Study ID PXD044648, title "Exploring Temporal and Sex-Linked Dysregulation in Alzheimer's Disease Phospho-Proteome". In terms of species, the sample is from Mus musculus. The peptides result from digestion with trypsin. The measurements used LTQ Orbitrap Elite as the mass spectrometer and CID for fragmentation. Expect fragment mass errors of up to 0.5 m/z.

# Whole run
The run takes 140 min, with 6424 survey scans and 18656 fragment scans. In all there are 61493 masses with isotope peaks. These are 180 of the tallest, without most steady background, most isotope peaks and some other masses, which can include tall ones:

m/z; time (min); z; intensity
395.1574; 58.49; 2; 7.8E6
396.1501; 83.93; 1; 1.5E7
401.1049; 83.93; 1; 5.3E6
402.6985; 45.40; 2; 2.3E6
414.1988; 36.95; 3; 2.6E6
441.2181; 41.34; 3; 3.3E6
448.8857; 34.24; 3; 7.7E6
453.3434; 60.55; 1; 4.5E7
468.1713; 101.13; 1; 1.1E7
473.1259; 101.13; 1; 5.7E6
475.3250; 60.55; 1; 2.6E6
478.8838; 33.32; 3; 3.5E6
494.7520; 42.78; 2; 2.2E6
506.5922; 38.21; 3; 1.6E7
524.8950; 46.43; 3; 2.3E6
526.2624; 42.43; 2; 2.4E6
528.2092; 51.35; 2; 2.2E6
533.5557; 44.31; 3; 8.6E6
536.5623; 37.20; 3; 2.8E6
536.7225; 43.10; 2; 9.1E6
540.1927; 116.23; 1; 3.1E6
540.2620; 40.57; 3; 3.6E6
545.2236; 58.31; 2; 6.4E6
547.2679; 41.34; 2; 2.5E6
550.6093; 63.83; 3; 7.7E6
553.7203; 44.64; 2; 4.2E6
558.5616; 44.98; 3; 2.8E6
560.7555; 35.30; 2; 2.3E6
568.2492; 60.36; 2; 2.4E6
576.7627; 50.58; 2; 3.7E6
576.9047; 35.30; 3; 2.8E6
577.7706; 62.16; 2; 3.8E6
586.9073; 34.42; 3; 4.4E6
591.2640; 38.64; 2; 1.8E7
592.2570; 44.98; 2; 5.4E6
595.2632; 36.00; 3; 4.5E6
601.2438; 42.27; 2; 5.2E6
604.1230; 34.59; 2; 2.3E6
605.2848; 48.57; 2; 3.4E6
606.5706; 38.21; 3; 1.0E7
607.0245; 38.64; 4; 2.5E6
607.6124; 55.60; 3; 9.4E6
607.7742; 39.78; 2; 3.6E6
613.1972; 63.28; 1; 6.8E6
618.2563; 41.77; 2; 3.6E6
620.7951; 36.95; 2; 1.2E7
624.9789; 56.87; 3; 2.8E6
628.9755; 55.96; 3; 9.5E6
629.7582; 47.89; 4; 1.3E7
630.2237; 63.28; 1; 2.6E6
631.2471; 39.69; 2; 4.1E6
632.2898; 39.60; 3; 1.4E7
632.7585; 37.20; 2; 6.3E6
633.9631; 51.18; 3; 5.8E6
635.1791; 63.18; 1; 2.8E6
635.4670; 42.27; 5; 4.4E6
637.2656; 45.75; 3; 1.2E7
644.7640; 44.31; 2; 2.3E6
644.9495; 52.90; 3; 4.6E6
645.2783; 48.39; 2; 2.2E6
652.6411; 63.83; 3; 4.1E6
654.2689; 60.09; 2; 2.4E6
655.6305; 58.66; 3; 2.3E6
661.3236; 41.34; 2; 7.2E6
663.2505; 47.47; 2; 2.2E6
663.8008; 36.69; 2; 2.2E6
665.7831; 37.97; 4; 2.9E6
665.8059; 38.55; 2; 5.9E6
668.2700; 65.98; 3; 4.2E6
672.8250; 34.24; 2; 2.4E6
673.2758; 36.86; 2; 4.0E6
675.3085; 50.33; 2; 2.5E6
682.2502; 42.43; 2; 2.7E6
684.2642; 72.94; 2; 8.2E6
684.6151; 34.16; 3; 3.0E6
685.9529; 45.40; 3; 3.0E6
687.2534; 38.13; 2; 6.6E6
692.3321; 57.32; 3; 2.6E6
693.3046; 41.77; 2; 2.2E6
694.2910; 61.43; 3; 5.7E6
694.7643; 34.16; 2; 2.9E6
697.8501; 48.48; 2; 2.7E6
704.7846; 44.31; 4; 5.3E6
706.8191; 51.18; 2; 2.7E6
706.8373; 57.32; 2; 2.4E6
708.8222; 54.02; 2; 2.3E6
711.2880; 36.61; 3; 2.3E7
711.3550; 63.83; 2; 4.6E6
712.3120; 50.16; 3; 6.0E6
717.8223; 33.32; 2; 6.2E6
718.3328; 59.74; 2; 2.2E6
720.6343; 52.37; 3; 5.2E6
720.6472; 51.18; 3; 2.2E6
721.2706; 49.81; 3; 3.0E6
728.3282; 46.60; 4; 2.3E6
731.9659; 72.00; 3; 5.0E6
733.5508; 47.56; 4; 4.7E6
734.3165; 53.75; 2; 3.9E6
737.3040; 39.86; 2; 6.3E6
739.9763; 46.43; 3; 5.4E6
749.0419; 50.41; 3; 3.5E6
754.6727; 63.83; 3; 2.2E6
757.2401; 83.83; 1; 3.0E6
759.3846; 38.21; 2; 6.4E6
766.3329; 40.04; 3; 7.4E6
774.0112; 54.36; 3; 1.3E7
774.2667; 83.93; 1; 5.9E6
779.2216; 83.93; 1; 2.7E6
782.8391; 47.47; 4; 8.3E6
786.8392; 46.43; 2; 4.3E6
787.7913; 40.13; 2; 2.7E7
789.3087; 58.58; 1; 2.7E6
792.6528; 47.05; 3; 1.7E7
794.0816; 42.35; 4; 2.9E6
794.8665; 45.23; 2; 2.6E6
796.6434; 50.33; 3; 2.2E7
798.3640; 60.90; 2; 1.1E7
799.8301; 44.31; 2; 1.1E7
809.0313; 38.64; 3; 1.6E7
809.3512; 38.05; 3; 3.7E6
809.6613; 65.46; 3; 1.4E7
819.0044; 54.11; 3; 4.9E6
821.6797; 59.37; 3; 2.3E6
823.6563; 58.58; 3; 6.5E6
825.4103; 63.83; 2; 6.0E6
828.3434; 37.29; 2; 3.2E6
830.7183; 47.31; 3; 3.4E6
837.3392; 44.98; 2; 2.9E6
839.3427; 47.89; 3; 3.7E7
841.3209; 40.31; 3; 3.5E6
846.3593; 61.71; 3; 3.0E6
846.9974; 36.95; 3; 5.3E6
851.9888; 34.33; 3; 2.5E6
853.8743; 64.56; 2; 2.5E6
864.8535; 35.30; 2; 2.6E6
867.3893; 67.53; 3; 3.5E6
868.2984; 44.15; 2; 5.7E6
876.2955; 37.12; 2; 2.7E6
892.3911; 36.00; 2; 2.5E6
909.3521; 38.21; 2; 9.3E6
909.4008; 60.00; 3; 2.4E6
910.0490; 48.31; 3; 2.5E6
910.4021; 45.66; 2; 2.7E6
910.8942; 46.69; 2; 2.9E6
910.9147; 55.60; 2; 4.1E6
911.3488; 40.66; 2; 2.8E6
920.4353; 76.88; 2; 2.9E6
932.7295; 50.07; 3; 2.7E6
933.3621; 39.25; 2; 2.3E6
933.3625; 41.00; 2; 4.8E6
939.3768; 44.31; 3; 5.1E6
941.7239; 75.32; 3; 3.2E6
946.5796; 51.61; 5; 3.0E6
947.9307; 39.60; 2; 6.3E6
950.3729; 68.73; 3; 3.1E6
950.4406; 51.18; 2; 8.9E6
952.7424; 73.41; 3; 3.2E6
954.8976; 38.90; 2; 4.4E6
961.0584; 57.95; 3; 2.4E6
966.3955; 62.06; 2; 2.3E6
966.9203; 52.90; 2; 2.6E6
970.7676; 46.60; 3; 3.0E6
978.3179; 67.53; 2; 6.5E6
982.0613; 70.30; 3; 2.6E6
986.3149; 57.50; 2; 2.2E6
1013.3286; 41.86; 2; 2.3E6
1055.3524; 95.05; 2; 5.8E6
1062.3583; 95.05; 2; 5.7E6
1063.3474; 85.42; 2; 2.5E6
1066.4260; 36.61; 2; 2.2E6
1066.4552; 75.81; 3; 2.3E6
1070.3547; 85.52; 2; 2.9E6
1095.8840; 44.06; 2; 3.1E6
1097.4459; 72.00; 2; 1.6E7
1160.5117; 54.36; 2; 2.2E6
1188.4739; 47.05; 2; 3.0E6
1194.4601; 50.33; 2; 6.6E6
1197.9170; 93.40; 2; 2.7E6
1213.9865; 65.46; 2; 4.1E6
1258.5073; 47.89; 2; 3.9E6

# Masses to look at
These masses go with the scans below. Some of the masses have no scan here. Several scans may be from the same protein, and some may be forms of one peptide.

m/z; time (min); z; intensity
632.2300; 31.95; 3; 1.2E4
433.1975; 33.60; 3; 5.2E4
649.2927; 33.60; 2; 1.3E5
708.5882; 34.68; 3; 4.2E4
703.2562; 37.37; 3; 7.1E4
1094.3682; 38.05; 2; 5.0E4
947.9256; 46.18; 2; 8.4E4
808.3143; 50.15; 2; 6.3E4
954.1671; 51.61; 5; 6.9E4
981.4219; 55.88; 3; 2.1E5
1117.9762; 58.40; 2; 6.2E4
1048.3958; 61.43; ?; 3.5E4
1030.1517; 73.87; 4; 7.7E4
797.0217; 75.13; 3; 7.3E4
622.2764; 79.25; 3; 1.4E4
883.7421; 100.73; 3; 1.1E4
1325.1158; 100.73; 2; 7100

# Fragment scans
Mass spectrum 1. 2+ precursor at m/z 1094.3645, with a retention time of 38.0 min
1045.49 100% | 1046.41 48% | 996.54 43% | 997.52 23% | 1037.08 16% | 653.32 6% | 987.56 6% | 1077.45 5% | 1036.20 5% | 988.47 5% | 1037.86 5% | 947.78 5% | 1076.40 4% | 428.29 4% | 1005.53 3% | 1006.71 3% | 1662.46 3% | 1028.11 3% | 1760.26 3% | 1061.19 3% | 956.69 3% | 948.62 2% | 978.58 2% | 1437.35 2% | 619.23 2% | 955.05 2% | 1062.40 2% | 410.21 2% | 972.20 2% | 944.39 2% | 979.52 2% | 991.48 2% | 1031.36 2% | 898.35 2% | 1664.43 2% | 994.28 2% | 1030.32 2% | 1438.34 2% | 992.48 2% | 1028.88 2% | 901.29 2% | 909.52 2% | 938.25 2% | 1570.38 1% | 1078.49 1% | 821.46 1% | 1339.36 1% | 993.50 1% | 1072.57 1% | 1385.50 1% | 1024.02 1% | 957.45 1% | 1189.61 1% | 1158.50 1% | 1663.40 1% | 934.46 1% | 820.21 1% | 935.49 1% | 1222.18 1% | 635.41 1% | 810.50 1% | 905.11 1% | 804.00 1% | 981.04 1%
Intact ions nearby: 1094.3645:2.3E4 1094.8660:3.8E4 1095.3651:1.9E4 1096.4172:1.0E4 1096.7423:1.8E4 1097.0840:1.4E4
Peak annotations: 1045.49 precursor-H3PO4^2, 653.32 y6, 428.29 y4, 1662.46 b16-H3PO4, 1760.26 b16, 1437.35 b14-H3PO4, 619.23 b6, 410.21 y4-H2O, 1438.34 b14-H3PO4 isotope, 1663.40 b16-H3PO4 isotope
Proposed sequence: AMGDEDS(+79.97)DES(+79.97)GGGS(+79.97)PKPSPK
Match confidence: 0.80
Also possible: AMGDEDS(+79.97)DESGGGS(+79.97)PKPS(+79.97)PK - 0.10
Protein: Disks large-associated protein 4 (Dlgap4, B1AZP2)

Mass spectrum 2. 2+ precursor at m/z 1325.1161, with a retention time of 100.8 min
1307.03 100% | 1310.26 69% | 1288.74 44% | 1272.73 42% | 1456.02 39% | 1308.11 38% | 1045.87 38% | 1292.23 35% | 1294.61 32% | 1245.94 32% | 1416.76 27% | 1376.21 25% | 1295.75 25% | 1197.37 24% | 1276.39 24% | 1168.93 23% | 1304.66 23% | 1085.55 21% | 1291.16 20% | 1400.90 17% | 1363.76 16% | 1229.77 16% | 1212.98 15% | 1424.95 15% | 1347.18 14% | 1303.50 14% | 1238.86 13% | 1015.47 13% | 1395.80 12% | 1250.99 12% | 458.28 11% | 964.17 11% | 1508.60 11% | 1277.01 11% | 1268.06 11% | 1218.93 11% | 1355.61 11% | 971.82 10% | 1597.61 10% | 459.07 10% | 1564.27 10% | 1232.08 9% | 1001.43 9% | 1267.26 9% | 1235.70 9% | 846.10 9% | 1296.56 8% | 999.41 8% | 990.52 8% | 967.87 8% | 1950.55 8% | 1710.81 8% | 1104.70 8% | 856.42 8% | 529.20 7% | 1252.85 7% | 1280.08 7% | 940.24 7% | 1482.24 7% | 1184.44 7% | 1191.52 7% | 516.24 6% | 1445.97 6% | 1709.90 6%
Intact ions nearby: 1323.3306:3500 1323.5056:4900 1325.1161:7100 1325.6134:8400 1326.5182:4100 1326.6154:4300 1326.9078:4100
Peak annotations: 1294.61 y12, 1245.94 y22^2, 1295.75 y12 isotope, 1197.37 y22-H3PO4^2 or y11, 1276.39 precursor-H3PO4^2, 1395.80 y13, 458.28 y4, 1508.60 y14, 1355.61 b12, 1710.81 y16 isotope, 856.42 y8, 529.20 y5, 940.24 b8, 1709.90 y16
Proposed sequence: TGLC(+57.02)S(+79.97)PEDNSLTPLLDEVVAPEGR
Match confidence: 0.75
Also possible: T(+79.97)GLC(+57.02)SPEDNSLTPLLDEVVAPEGR - 0.10
Protein: Protein FAM171A2 (Fam171a2, A2A699)

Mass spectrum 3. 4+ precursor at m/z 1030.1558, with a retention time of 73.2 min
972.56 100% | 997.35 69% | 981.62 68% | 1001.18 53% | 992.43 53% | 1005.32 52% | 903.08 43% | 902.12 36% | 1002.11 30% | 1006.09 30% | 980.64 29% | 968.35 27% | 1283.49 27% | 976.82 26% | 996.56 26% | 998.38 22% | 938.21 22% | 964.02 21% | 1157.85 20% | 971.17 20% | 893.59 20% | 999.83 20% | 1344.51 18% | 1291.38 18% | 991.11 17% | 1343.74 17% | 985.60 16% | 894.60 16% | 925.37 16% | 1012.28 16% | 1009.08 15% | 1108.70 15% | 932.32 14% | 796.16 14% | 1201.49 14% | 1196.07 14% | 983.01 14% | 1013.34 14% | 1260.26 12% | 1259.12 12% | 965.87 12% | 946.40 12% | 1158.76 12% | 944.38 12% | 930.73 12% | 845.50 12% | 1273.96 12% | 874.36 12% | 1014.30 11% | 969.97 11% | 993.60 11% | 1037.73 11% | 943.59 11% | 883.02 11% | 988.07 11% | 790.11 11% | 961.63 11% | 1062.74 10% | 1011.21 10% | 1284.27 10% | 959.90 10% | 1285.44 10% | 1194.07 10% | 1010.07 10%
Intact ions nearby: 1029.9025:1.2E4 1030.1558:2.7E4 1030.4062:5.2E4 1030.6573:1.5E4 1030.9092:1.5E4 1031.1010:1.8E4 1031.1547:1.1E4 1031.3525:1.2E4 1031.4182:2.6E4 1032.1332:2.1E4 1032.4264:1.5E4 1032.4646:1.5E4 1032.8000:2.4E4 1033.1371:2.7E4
Peak annotations: 1005.32 precursor-H3PO4^4, 1343.74 y23^2, 1108.70 b21-H3PO4^2, 1260.26 y22^2, 874.36 b9
Proposed sequence: AASGITNQMSIDELS(+79.97)PC(+57.02)EEEAPSS(+79.97)PAEDEHNQNGNLD with an M+1 precursor
Match confidence: 0.30
Also possible: AASGITNQMSIDELS(+79.97)PC(+57.02)EEEAPS(+79.97)SPAEDEHNQNGNLD with an M+1 precursor - 0.05
Protein: Dual specificity calcium/calmodulin-dependent 3',5'-cyclic nucleotide phosphodiesterase 1B (Pde1b, Q01065), if the peptide is right

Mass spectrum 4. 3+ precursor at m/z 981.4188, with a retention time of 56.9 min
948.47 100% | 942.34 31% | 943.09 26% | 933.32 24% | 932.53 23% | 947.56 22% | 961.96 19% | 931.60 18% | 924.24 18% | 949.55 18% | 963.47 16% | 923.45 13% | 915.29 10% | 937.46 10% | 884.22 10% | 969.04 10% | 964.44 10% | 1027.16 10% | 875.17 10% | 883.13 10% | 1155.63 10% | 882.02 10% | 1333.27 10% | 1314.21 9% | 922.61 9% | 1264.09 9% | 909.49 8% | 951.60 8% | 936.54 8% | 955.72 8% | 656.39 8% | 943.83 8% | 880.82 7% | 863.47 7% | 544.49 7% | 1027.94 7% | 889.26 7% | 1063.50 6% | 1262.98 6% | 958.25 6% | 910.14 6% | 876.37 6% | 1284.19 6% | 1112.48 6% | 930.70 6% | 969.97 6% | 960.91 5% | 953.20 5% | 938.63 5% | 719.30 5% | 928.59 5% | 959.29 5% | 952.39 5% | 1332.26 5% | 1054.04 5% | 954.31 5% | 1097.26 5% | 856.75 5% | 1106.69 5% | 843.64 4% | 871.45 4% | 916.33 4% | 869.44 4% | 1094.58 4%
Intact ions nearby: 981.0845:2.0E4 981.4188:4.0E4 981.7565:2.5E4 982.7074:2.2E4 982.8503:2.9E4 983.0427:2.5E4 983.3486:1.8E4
Peak annotations: 948.47 precursor-H3PO4^3, 1027.16 y18^2, 1155.63 y21^2, 922.61 b18-H3PO4^2, 656.39 y6, 1262.98 y23^2, 1284.19 b24^2, 719.30 b7, 1106.69 y21-H3PO4^2, 871.45 b9-H2O, 1094.58 b21-H3PO4^2
Proposed sequence: SEVTSQSGLS(+79.97)NS(+79.97)SDSLDSSTRPPSVTR with an M+1 precursor
Match confidence: 0.10
Also possible: SEVTSQSGLS(+79.97)NSS(+79.97)DSLDSSTRPPSVTR with an M+1 precursor - 0.10; SEVTSQSGLS(+79.97)NSSDS(+79.97)LDSSTRPPSVTR with an M+1 precursor - 0.10; SEVTSQSGLSNSS(+79.97)DS(+79.97)LDSSTRPPSVTR with an M+1 precursor - 0.05
Protein: Disks large-associated protein 4 (Dlgap4, B1AZP2), if the peptide is right

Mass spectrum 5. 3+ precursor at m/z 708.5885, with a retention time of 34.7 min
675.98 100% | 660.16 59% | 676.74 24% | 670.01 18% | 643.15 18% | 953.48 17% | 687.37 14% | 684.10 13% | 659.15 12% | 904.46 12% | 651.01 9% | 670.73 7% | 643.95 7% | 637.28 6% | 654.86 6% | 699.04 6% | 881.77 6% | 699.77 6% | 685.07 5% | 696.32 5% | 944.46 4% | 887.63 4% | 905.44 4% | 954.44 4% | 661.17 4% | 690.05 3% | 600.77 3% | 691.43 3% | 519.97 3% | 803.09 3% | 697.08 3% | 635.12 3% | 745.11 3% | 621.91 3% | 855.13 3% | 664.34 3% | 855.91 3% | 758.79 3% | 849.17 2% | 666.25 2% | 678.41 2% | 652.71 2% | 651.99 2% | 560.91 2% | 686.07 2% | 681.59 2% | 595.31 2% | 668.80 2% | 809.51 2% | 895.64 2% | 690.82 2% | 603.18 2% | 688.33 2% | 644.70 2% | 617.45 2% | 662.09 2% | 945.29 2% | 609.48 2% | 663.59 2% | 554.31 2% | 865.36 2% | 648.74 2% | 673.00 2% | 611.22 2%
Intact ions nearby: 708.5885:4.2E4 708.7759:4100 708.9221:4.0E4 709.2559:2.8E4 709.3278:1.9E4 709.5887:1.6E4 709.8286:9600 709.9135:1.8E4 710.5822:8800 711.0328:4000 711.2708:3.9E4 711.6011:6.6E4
Peak annotations: 675.98 precursor-H3PO4^3, 953.48 y18^2, 687.37 b14-H2O^2, 904.46 y18-H3PO4^2
Proposed sequence: AM(+15.99)GDEDSDESGGGS(+79.97)PKPS(+79.97)PK
Match confidence: 0.50
Also possible: AM(+15.99)GDEDS(+79.97)DESGGGS(+79.97)PKPSPK - 0.20; AM(+15.99)GDEDSDES(+79.97)GGGS(+79.97)PKPSPK - 0.10; AM(+15.99)GDEDS(+79.97)DESGGGSPKPS(+79.97)PK - 0.05
Protein: Disks large-associated protein 4 (Dlgap4, B1AZP2)

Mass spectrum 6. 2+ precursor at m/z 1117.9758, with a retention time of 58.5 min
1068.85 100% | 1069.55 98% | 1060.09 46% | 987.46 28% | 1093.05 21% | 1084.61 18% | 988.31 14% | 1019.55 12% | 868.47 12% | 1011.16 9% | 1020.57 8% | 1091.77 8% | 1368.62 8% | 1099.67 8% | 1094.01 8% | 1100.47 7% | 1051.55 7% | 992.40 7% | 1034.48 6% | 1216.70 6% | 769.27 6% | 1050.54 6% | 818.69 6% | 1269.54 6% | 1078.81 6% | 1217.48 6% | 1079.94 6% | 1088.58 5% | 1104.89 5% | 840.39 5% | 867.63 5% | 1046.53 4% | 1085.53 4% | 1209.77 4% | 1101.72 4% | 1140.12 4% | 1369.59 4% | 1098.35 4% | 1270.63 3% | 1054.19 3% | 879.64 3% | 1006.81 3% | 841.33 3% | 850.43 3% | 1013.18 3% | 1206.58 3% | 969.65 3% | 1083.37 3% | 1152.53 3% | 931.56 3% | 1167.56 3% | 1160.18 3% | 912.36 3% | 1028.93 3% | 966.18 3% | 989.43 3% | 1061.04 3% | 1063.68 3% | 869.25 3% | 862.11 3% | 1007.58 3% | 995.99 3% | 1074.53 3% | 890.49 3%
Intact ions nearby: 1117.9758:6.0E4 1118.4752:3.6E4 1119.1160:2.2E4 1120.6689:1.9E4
Peak annotations: 1068.85 precursor-H3PO4^2, 987.46 y9, 988.31 y9 isotope, 868.47 b9-H3PO4, 1368.62 y12, 769.27 b8-H3PO4, 1269.54 y11, 1088.58 y10, 890.49 y8
Proposed sequence: (+42.01)-S(+79.97)SDTSPAVVT(+79.97)TPPPPSMPHK
Match confidence: 0.30
Also possible: (+42.01)-S(+79.97)SDTSPAVVTT(+79.97)PPPPSMPHK - 0.30; (+42.01)-SS(+79.97)DTSPAVVT(+79.97)TPPPPSMPHK - 0.10; (+42.01)-SS(+79.97)DTSPAVVTT(+79.97)PPPPSMPHK - 0.10
Protein: Gamma-adducin (Add3, Q9QYB5), if the peptide is right

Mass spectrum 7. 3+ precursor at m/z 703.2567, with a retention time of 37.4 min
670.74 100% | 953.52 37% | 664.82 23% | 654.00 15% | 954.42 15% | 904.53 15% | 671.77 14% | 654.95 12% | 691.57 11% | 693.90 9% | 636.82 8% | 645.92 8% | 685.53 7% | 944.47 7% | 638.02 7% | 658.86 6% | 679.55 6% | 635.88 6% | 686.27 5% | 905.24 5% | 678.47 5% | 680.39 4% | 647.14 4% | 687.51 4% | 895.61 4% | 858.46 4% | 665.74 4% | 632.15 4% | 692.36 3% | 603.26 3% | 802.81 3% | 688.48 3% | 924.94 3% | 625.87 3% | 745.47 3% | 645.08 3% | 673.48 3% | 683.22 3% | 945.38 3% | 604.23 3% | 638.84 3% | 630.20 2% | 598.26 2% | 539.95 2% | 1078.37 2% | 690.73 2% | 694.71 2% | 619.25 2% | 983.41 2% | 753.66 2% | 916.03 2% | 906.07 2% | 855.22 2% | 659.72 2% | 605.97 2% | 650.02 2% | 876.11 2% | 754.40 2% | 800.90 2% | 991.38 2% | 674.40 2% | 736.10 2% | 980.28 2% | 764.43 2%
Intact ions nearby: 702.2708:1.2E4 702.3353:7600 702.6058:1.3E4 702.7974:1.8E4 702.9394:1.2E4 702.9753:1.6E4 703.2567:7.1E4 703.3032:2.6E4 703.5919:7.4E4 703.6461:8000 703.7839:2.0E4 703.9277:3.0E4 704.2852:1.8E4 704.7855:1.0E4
Peak annotations: 670.74 precursor-H3PO4^3, 953.52 y18^2, 904.53 y18-H3PO4^2
Proposed sequence: AMGDEDS(+79.97)DESGGGSPKPS(+79.97)PK
Match confidence: 0.65
Also possible: AMGDEDS(+79.97)DESGGGS(+79.97)PKPSPK - 0.25
Protein: Disks large-associated protein 4 (Dlgap4, B1AZP2)

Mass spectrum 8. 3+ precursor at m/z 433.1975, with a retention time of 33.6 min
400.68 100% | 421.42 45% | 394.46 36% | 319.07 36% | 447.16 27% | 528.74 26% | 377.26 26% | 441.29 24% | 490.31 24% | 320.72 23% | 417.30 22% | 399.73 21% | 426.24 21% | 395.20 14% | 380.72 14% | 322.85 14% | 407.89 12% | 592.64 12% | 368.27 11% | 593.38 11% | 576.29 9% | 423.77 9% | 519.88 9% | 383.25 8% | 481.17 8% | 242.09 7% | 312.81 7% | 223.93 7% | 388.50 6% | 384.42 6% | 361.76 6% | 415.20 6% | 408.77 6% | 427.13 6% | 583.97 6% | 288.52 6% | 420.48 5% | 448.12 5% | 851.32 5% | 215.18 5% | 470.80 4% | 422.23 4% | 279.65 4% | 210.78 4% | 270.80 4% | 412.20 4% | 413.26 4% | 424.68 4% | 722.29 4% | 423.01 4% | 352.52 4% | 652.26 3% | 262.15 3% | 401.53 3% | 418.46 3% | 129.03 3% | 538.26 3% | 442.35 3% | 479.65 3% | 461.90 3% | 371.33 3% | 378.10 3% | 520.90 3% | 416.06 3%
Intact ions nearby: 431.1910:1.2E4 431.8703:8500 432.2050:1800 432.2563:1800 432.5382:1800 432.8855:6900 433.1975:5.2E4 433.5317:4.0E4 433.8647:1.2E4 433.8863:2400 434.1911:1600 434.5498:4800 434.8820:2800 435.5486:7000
Peak annotations: 400.68 precursor-H3PO4^3, 319.07 y3, 447.16 y4, 528.74 y9^2, 377.26 b7-H3PO4^2, 441.29 b8-H3PO4^2, 490.31 b8^2, 417.30 b7-H2O^2, 426.24 b7^2, 380.72 y7^2, 592.64 y10^2, 576.29 y5, 519.88 y9-H2O^2, 242.09 b2, 312.81 b6-H3PO4^2, 361.76 b6^2, 415.20 y8-H3PO4^2, 448.12 y4 isotope, 851.32 b7, 722.29 b6, 262.15 y2, 538.26 b4, 479.65 y9-H3PO4^2
Proposed sequence: IKES(+79.97)PSEQGSR
Match confidence: 0.99
Also possible: n/a
Protein: Calmin (Clmn, Q8C5W0)

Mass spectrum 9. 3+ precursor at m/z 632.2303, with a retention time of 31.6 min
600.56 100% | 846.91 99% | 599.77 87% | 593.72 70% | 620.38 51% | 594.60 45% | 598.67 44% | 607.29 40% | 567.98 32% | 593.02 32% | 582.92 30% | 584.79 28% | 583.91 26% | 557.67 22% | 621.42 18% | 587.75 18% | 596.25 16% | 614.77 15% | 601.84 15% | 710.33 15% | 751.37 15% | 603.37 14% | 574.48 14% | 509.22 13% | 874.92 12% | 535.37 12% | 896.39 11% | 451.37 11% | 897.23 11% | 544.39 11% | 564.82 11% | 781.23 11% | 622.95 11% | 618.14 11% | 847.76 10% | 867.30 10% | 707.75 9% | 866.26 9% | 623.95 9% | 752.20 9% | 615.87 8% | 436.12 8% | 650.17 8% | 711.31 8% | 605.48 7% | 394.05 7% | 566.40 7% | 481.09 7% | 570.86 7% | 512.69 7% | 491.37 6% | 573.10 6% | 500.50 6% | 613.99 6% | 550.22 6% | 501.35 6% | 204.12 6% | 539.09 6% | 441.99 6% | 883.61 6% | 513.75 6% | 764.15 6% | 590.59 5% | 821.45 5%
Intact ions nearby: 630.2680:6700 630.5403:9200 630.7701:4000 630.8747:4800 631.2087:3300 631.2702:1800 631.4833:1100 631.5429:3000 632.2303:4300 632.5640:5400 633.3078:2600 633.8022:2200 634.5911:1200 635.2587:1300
Peak annotations: 599.77 precursor-H3PO4^3, 593.02 b10^2, 557.67 b9^2, 596.25 y5, 710.33 y6, 751.37 b13^2, 874.92 b15^2, 896.39 y8, 451.37 b8-H3PO4^2, 544.39 b10-H3PO4^2, 781.23 y7, 707.75 b12^2, 436.12 b7^2, 650.17 b11^2, 711.31 y6 isotope, 394.05 y3, 481.09 y4, 512.69 y9^2
Proposed sequence: RDTDS(+79.97)DTQDANDSSC(+57.02)K
Match confidence: 0.35
Also possible: RDTDSDT(+79.97)QDANDSSC(+57.02)K - 0.30; RDT(+79.97)DSDTQDANDSSC(+57.02)K - 0.30
Protein: Disks large-associated protein 4 (Dlgap4, B1AZP2)

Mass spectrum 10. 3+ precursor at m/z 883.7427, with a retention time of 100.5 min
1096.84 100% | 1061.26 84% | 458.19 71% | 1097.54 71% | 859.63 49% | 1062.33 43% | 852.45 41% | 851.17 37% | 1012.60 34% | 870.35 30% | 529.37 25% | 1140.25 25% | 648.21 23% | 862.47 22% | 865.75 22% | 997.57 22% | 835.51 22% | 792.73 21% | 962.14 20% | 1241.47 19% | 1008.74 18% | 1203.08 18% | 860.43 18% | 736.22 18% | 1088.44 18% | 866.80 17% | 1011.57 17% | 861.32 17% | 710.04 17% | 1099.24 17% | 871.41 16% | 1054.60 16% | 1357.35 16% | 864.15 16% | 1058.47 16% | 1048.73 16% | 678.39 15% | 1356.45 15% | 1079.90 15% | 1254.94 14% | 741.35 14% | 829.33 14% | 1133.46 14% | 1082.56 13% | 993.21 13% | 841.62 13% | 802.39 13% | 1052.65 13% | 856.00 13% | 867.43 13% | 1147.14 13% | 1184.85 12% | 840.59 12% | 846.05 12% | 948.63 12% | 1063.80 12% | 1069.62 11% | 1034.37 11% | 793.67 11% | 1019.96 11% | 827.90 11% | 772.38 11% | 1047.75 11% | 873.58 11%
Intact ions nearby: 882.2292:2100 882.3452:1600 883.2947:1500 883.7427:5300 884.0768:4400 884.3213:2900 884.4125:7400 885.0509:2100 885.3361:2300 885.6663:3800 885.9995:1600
Peak annotations: 1096.84 b20^2, 1061.26 b19^2, 458.19 y4, 851.17 precursor-H3PO4^3, 529.37 y5, 648.21 y12^2, 962.14 b17^2, 1011.57 b18^2, 1047.75 b20-H3PO4^2
Proposed sequence: TGLC(+57.02)S(+79.97)PEDNSLTPLLDEVVAPEGR
Match confidence: 0.35
Also possible: T(+79.97)GLC(+57.02)SPEDNSLTPLLDEVVAPEGR - 0.25; TGLC(+57.02)SPEDNS(+79.97)LTPLLDEVVAPEGR - 0.15; TGLC(+57.02)SPEDNSLT(+79.97)PLLDEVVAPEGR - 0.15
Protein: Protein FAM171A2 (Fam171a2, A2A699)

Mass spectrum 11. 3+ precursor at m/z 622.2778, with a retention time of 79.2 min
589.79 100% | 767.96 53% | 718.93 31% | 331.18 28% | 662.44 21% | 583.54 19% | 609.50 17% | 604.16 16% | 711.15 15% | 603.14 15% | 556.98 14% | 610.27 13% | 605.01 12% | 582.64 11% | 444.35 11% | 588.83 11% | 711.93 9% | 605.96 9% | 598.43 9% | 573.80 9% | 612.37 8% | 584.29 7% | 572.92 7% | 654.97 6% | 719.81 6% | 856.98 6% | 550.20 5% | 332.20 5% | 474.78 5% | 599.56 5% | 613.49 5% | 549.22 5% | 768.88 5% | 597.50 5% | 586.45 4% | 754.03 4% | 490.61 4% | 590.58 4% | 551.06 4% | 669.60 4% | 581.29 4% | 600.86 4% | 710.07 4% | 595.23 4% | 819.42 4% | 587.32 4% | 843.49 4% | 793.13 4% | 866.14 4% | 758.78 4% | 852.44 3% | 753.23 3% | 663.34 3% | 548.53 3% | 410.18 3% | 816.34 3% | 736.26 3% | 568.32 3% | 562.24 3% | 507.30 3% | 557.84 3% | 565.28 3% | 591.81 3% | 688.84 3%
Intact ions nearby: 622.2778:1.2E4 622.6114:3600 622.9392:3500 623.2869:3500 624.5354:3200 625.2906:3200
Peak annotations: 589.79 precursor-H3PO4^3, 767.96 b12^2, 718.93 b12-H3PO4^2, 331.18 y3, 662.44 b11-H3PO4^2, 711.15 b11^2, 444.35 y4, 819.42 y7
Proposed sequence: S(+79.97)LDRLDS(+79.97)VDM(+15.99)LLPSK
Match confidence: 0.99
Also possible: n/a
Protein: Disks large-associated protein 4 (Dlgap4, B1AZP2)

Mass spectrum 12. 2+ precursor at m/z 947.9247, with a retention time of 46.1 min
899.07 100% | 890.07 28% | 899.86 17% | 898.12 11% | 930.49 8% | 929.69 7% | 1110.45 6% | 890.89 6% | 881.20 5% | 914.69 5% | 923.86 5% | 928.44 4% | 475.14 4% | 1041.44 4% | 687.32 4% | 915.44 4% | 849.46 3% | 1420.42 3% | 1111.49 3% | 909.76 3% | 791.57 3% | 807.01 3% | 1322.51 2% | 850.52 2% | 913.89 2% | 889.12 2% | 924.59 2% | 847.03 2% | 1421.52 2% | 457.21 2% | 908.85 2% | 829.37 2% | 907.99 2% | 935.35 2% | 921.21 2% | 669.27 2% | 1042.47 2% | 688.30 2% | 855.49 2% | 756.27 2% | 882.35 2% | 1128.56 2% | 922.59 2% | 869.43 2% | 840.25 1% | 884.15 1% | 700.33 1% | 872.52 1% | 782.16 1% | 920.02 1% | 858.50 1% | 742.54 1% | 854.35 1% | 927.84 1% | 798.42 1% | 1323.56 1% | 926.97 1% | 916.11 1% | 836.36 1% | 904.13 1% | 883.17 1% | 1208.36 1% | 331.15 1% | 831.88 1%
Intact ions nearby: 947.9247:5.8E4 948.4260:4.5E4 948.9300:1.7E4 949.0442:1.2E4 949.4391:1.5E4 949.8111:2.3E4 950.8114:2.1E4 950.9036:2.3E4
Peak annotations: 899.07 precursor-H3PO4^2, 1110.45 b10-H3PO4, 928.44 b8, 475.14 y5, 1041.44 b9, 687.32 y7, 1420.42 b12, 1111.49 b10-H3PO4 isotope, 791.57 y14^2, 807.01 y15-H3PO4^2, 1322.51 b12-H3PO4, 1421.52 b12 isotope, 457.21 y5-H2O, 1042.47 b9 isotope, 688.30 y7 isotope, 756.27 y8-H3PO4, 869.43 y9-H3PO4, 1323.56 b12-H3PO4 isotope
Proposed sequence: SPERTEEVLS(+79.97)PDGSPSK
Match confidence: 0.95
Also possible: SPERTEEVLSPDGS(+79.97)PSK - 0.05
Protein: Gamma-adducin (Add3, Q9QYB5)

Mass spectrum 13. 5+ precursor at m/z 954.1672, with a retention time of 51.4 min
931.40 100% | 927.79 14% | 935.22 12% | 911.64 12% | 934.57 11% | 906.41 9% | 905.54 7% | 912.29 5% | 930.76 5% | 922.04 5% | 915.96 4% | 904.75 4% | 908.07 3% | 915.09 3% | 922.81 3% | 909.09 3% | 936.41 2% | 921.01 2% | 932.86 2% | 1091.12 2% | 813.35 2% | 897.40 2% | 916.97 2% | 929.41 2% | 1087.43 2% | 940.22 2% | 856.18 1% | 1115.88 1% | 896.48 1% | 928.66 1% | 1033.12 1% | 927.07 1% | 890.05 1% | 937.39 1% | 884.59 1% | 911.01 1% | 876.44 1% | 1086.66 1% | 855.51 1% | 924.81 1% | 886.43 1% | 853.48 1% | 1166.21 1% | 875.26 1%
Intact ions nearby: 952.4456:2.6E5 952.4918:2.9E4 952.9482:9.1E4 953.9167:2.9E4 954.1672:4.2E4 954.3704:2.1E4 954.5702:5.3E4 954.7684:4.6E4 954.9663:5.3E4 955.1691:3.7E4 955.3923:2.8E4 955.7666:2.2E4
Peak annotations: -
Proposed sequence: none found

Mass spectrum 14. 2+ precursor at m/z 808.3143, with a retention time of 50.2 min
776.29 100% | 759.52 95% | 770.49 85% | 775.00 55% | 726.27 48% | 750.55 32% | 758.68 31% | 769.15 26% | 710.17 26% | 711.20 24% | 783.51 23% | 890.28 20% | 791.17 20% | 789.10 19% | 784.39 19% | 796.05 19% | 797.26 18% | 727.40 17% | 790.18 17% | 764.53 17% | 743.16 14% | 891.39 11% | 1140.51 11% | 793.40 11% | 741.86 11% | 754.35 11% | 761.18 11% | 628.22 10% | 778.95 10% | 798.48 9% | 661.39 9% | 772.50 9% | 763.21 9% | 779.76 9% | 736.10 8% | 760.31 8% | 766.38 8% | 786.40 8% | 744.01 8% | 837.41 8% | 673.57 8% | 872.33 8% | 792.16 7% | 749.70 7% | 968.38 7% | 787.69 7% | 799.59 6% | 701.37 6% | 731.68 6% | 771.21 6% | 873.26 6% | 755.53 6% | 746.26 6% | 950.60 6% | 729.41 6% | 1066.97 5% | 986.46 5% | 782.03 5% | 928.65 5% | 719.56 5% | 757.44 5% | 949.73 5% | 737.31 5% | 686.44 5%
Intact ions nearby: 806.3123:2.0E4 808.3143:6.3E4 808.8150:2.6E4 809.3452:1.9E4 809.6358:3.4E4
Peak annotations: 759.52 precursor-H3PO4^2, 726.27 y6, 890.28 b9, 727.40 y6 isotope, 891.39 b9 isotope, 1140.51 y10, 761.18 b8, 628.22 y6-H3PO4 or y11^2, 837.41 y7-H2O, 872.33 b9-H2O, 968.38 y8, 757.44 y7-H3PO4
Proposed sequence: ASMADGDLEPEEGS(+79.97)K
Match confidence: 0.99
Also possible: n/a
Protein: Tau-tubulin kinase 1 (Ttbk1, Q6PCN3)

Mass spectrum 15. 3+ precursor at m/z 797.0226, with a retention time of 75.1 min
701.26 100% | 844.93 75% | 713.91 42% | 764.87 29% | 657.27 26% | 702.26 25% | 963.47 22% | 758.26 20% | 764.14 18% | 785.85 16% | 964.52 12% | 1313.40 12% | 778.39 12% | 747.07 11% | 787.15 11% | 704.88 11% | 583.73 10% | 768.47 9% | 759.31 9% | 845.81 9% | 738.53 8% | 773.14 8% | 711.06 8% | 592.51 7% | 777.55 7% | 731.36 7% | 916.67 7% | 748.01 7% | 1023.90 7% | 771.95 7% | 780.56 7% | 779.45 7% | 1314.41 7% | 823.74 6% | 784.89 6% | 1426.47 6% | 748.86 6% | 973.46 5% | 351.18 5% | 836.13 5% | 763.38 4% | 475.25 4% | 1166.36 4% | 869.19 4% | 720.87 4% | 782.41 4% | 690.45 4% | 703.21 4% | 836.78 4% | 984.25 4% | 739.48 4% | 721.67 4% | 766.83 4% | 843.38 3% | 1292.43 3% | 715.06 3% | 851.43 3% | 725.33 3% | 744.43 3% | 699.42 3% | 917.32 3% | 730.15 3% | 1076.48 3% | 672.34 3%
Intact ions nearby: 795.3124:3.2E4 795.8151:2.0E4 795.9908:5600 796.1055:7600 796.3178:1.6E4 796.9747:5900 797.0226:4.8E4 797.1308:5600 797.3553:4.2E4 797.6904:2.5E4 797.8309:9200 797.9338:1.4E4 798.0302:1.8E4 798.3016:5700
Peak annotations: 701.26 y6, 844.93 b15^2, 713.91 b13^2, 657.27 b12^2, 702.26 y6 isotope, 963.47 y8, 964.52 y8 isotope, 1313.40 b12, 704.88 b13-H2O^2, 583.73 b11-H2O^2, 711.06 b6, 1314.41 b12 isotope, 1426.47 b13, 973.46 b10-H3PO4, 475.25 y4, 1166.36 b11-H2O, 869.19 b8, 782.41 y7-H2O, 984.25 b9, 1076.48 y9
Proposed sequence: QNS(+79.97)ATESADSIEIYVPEAQTR
Match confidence: 0.55
Also possible: QNSAT(+79.97)ESADSIEIYVPEAQTR - 0.25; QNSATES(+79.97)ADSIEIYVPEAQTR - 0.10
Protein: Disks large-associated protein 4 (Dlgap4, B1AZP2)

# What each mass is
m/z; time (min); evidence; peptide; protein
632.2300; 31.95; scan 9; RDTDS(+79.97)DTQDANDSSC(+57.02)K (site uncertain); Dlgap4
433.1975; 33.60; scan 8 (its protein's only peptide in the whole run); IKES(+79.97)PSEQGSR; Clmn (rests on one peptide)
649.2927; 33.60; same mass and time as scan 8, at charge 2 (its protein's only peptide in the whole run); IKES(+79.97)PSEQGSR; Clmn (rests on one peptide)
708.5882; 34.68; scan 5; AM(+15.99)GDEDSDESGGGS(+79.97)PKPS(+79.97)PK (site uncertain); Dlgap4
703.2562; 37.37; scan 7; AMGDEDS(+79.97)DESGGGSPKPS(+79.97)PK (site uncertain); Dlgap4
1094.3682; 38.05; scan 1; AMGDEDS(+79.97)DES(+79.97)GGGS(+79.97)PKPSPK (site uncertain); Dlgap4
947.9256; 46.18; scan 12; SPERTEEVLS(+79.97)PDGSPSK (site uncertain); Add3
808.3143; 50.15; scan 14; ASMADGDLEPEEGS(+79.97)K; Ttbk1
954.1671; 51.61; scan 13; not assigned; -
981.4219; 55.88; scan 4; SEVTSQSGLS(+79.97)NS(+79.97)SDSLDSSTRPPSVTR with an M+1 precursor (only a guess); Dlgap4, if the peptide is right
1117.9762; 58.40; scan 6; (+42.01)-S(+79.97)SDTSPAVVT(+79.97)TPPPPSMPHK (only a guess); Add3, if the peptide is right
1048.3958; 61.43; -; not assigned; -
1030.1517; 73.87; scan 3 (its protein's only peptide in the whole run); AASGITNQMSIDELS(+79.97)PC(+57.02)EEEAPSS(+79.97)PAEDEHNQNGNLD with an M+1 precursor (only a guess); Pde1b, if the peptide is right (rests on one peptide)
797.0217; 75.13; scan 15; QNS(+79.97)ATESADSIEIYVPEAQTR (site uncertain); Dlgap4
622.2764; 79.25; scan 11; S(+79.97)LDRLDS(+79.97)VDM(+15.99)LLPSK; Dlgap4
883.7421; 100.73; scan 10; TGLC(+57.02)S(+79.97)PEDNSLTPLLDEVVAPEGR (site uncertain); Fam171a2
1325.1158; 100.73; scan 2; TGLC(+57.02)S(+79.97)PEDNSLTPLLDEVVAPEGR (site uncertain); Fam171a2

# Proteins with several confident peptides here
- Scans 1, 5, 7, 9, 11 and 15: 4 peptides of Disks large-associated protein 4 (Dlgap4, B1AZP2). These scans cover residues 371-390, 415-429, 712-727 and 971-991 of its 992 residues. Scan 4 may belong here too.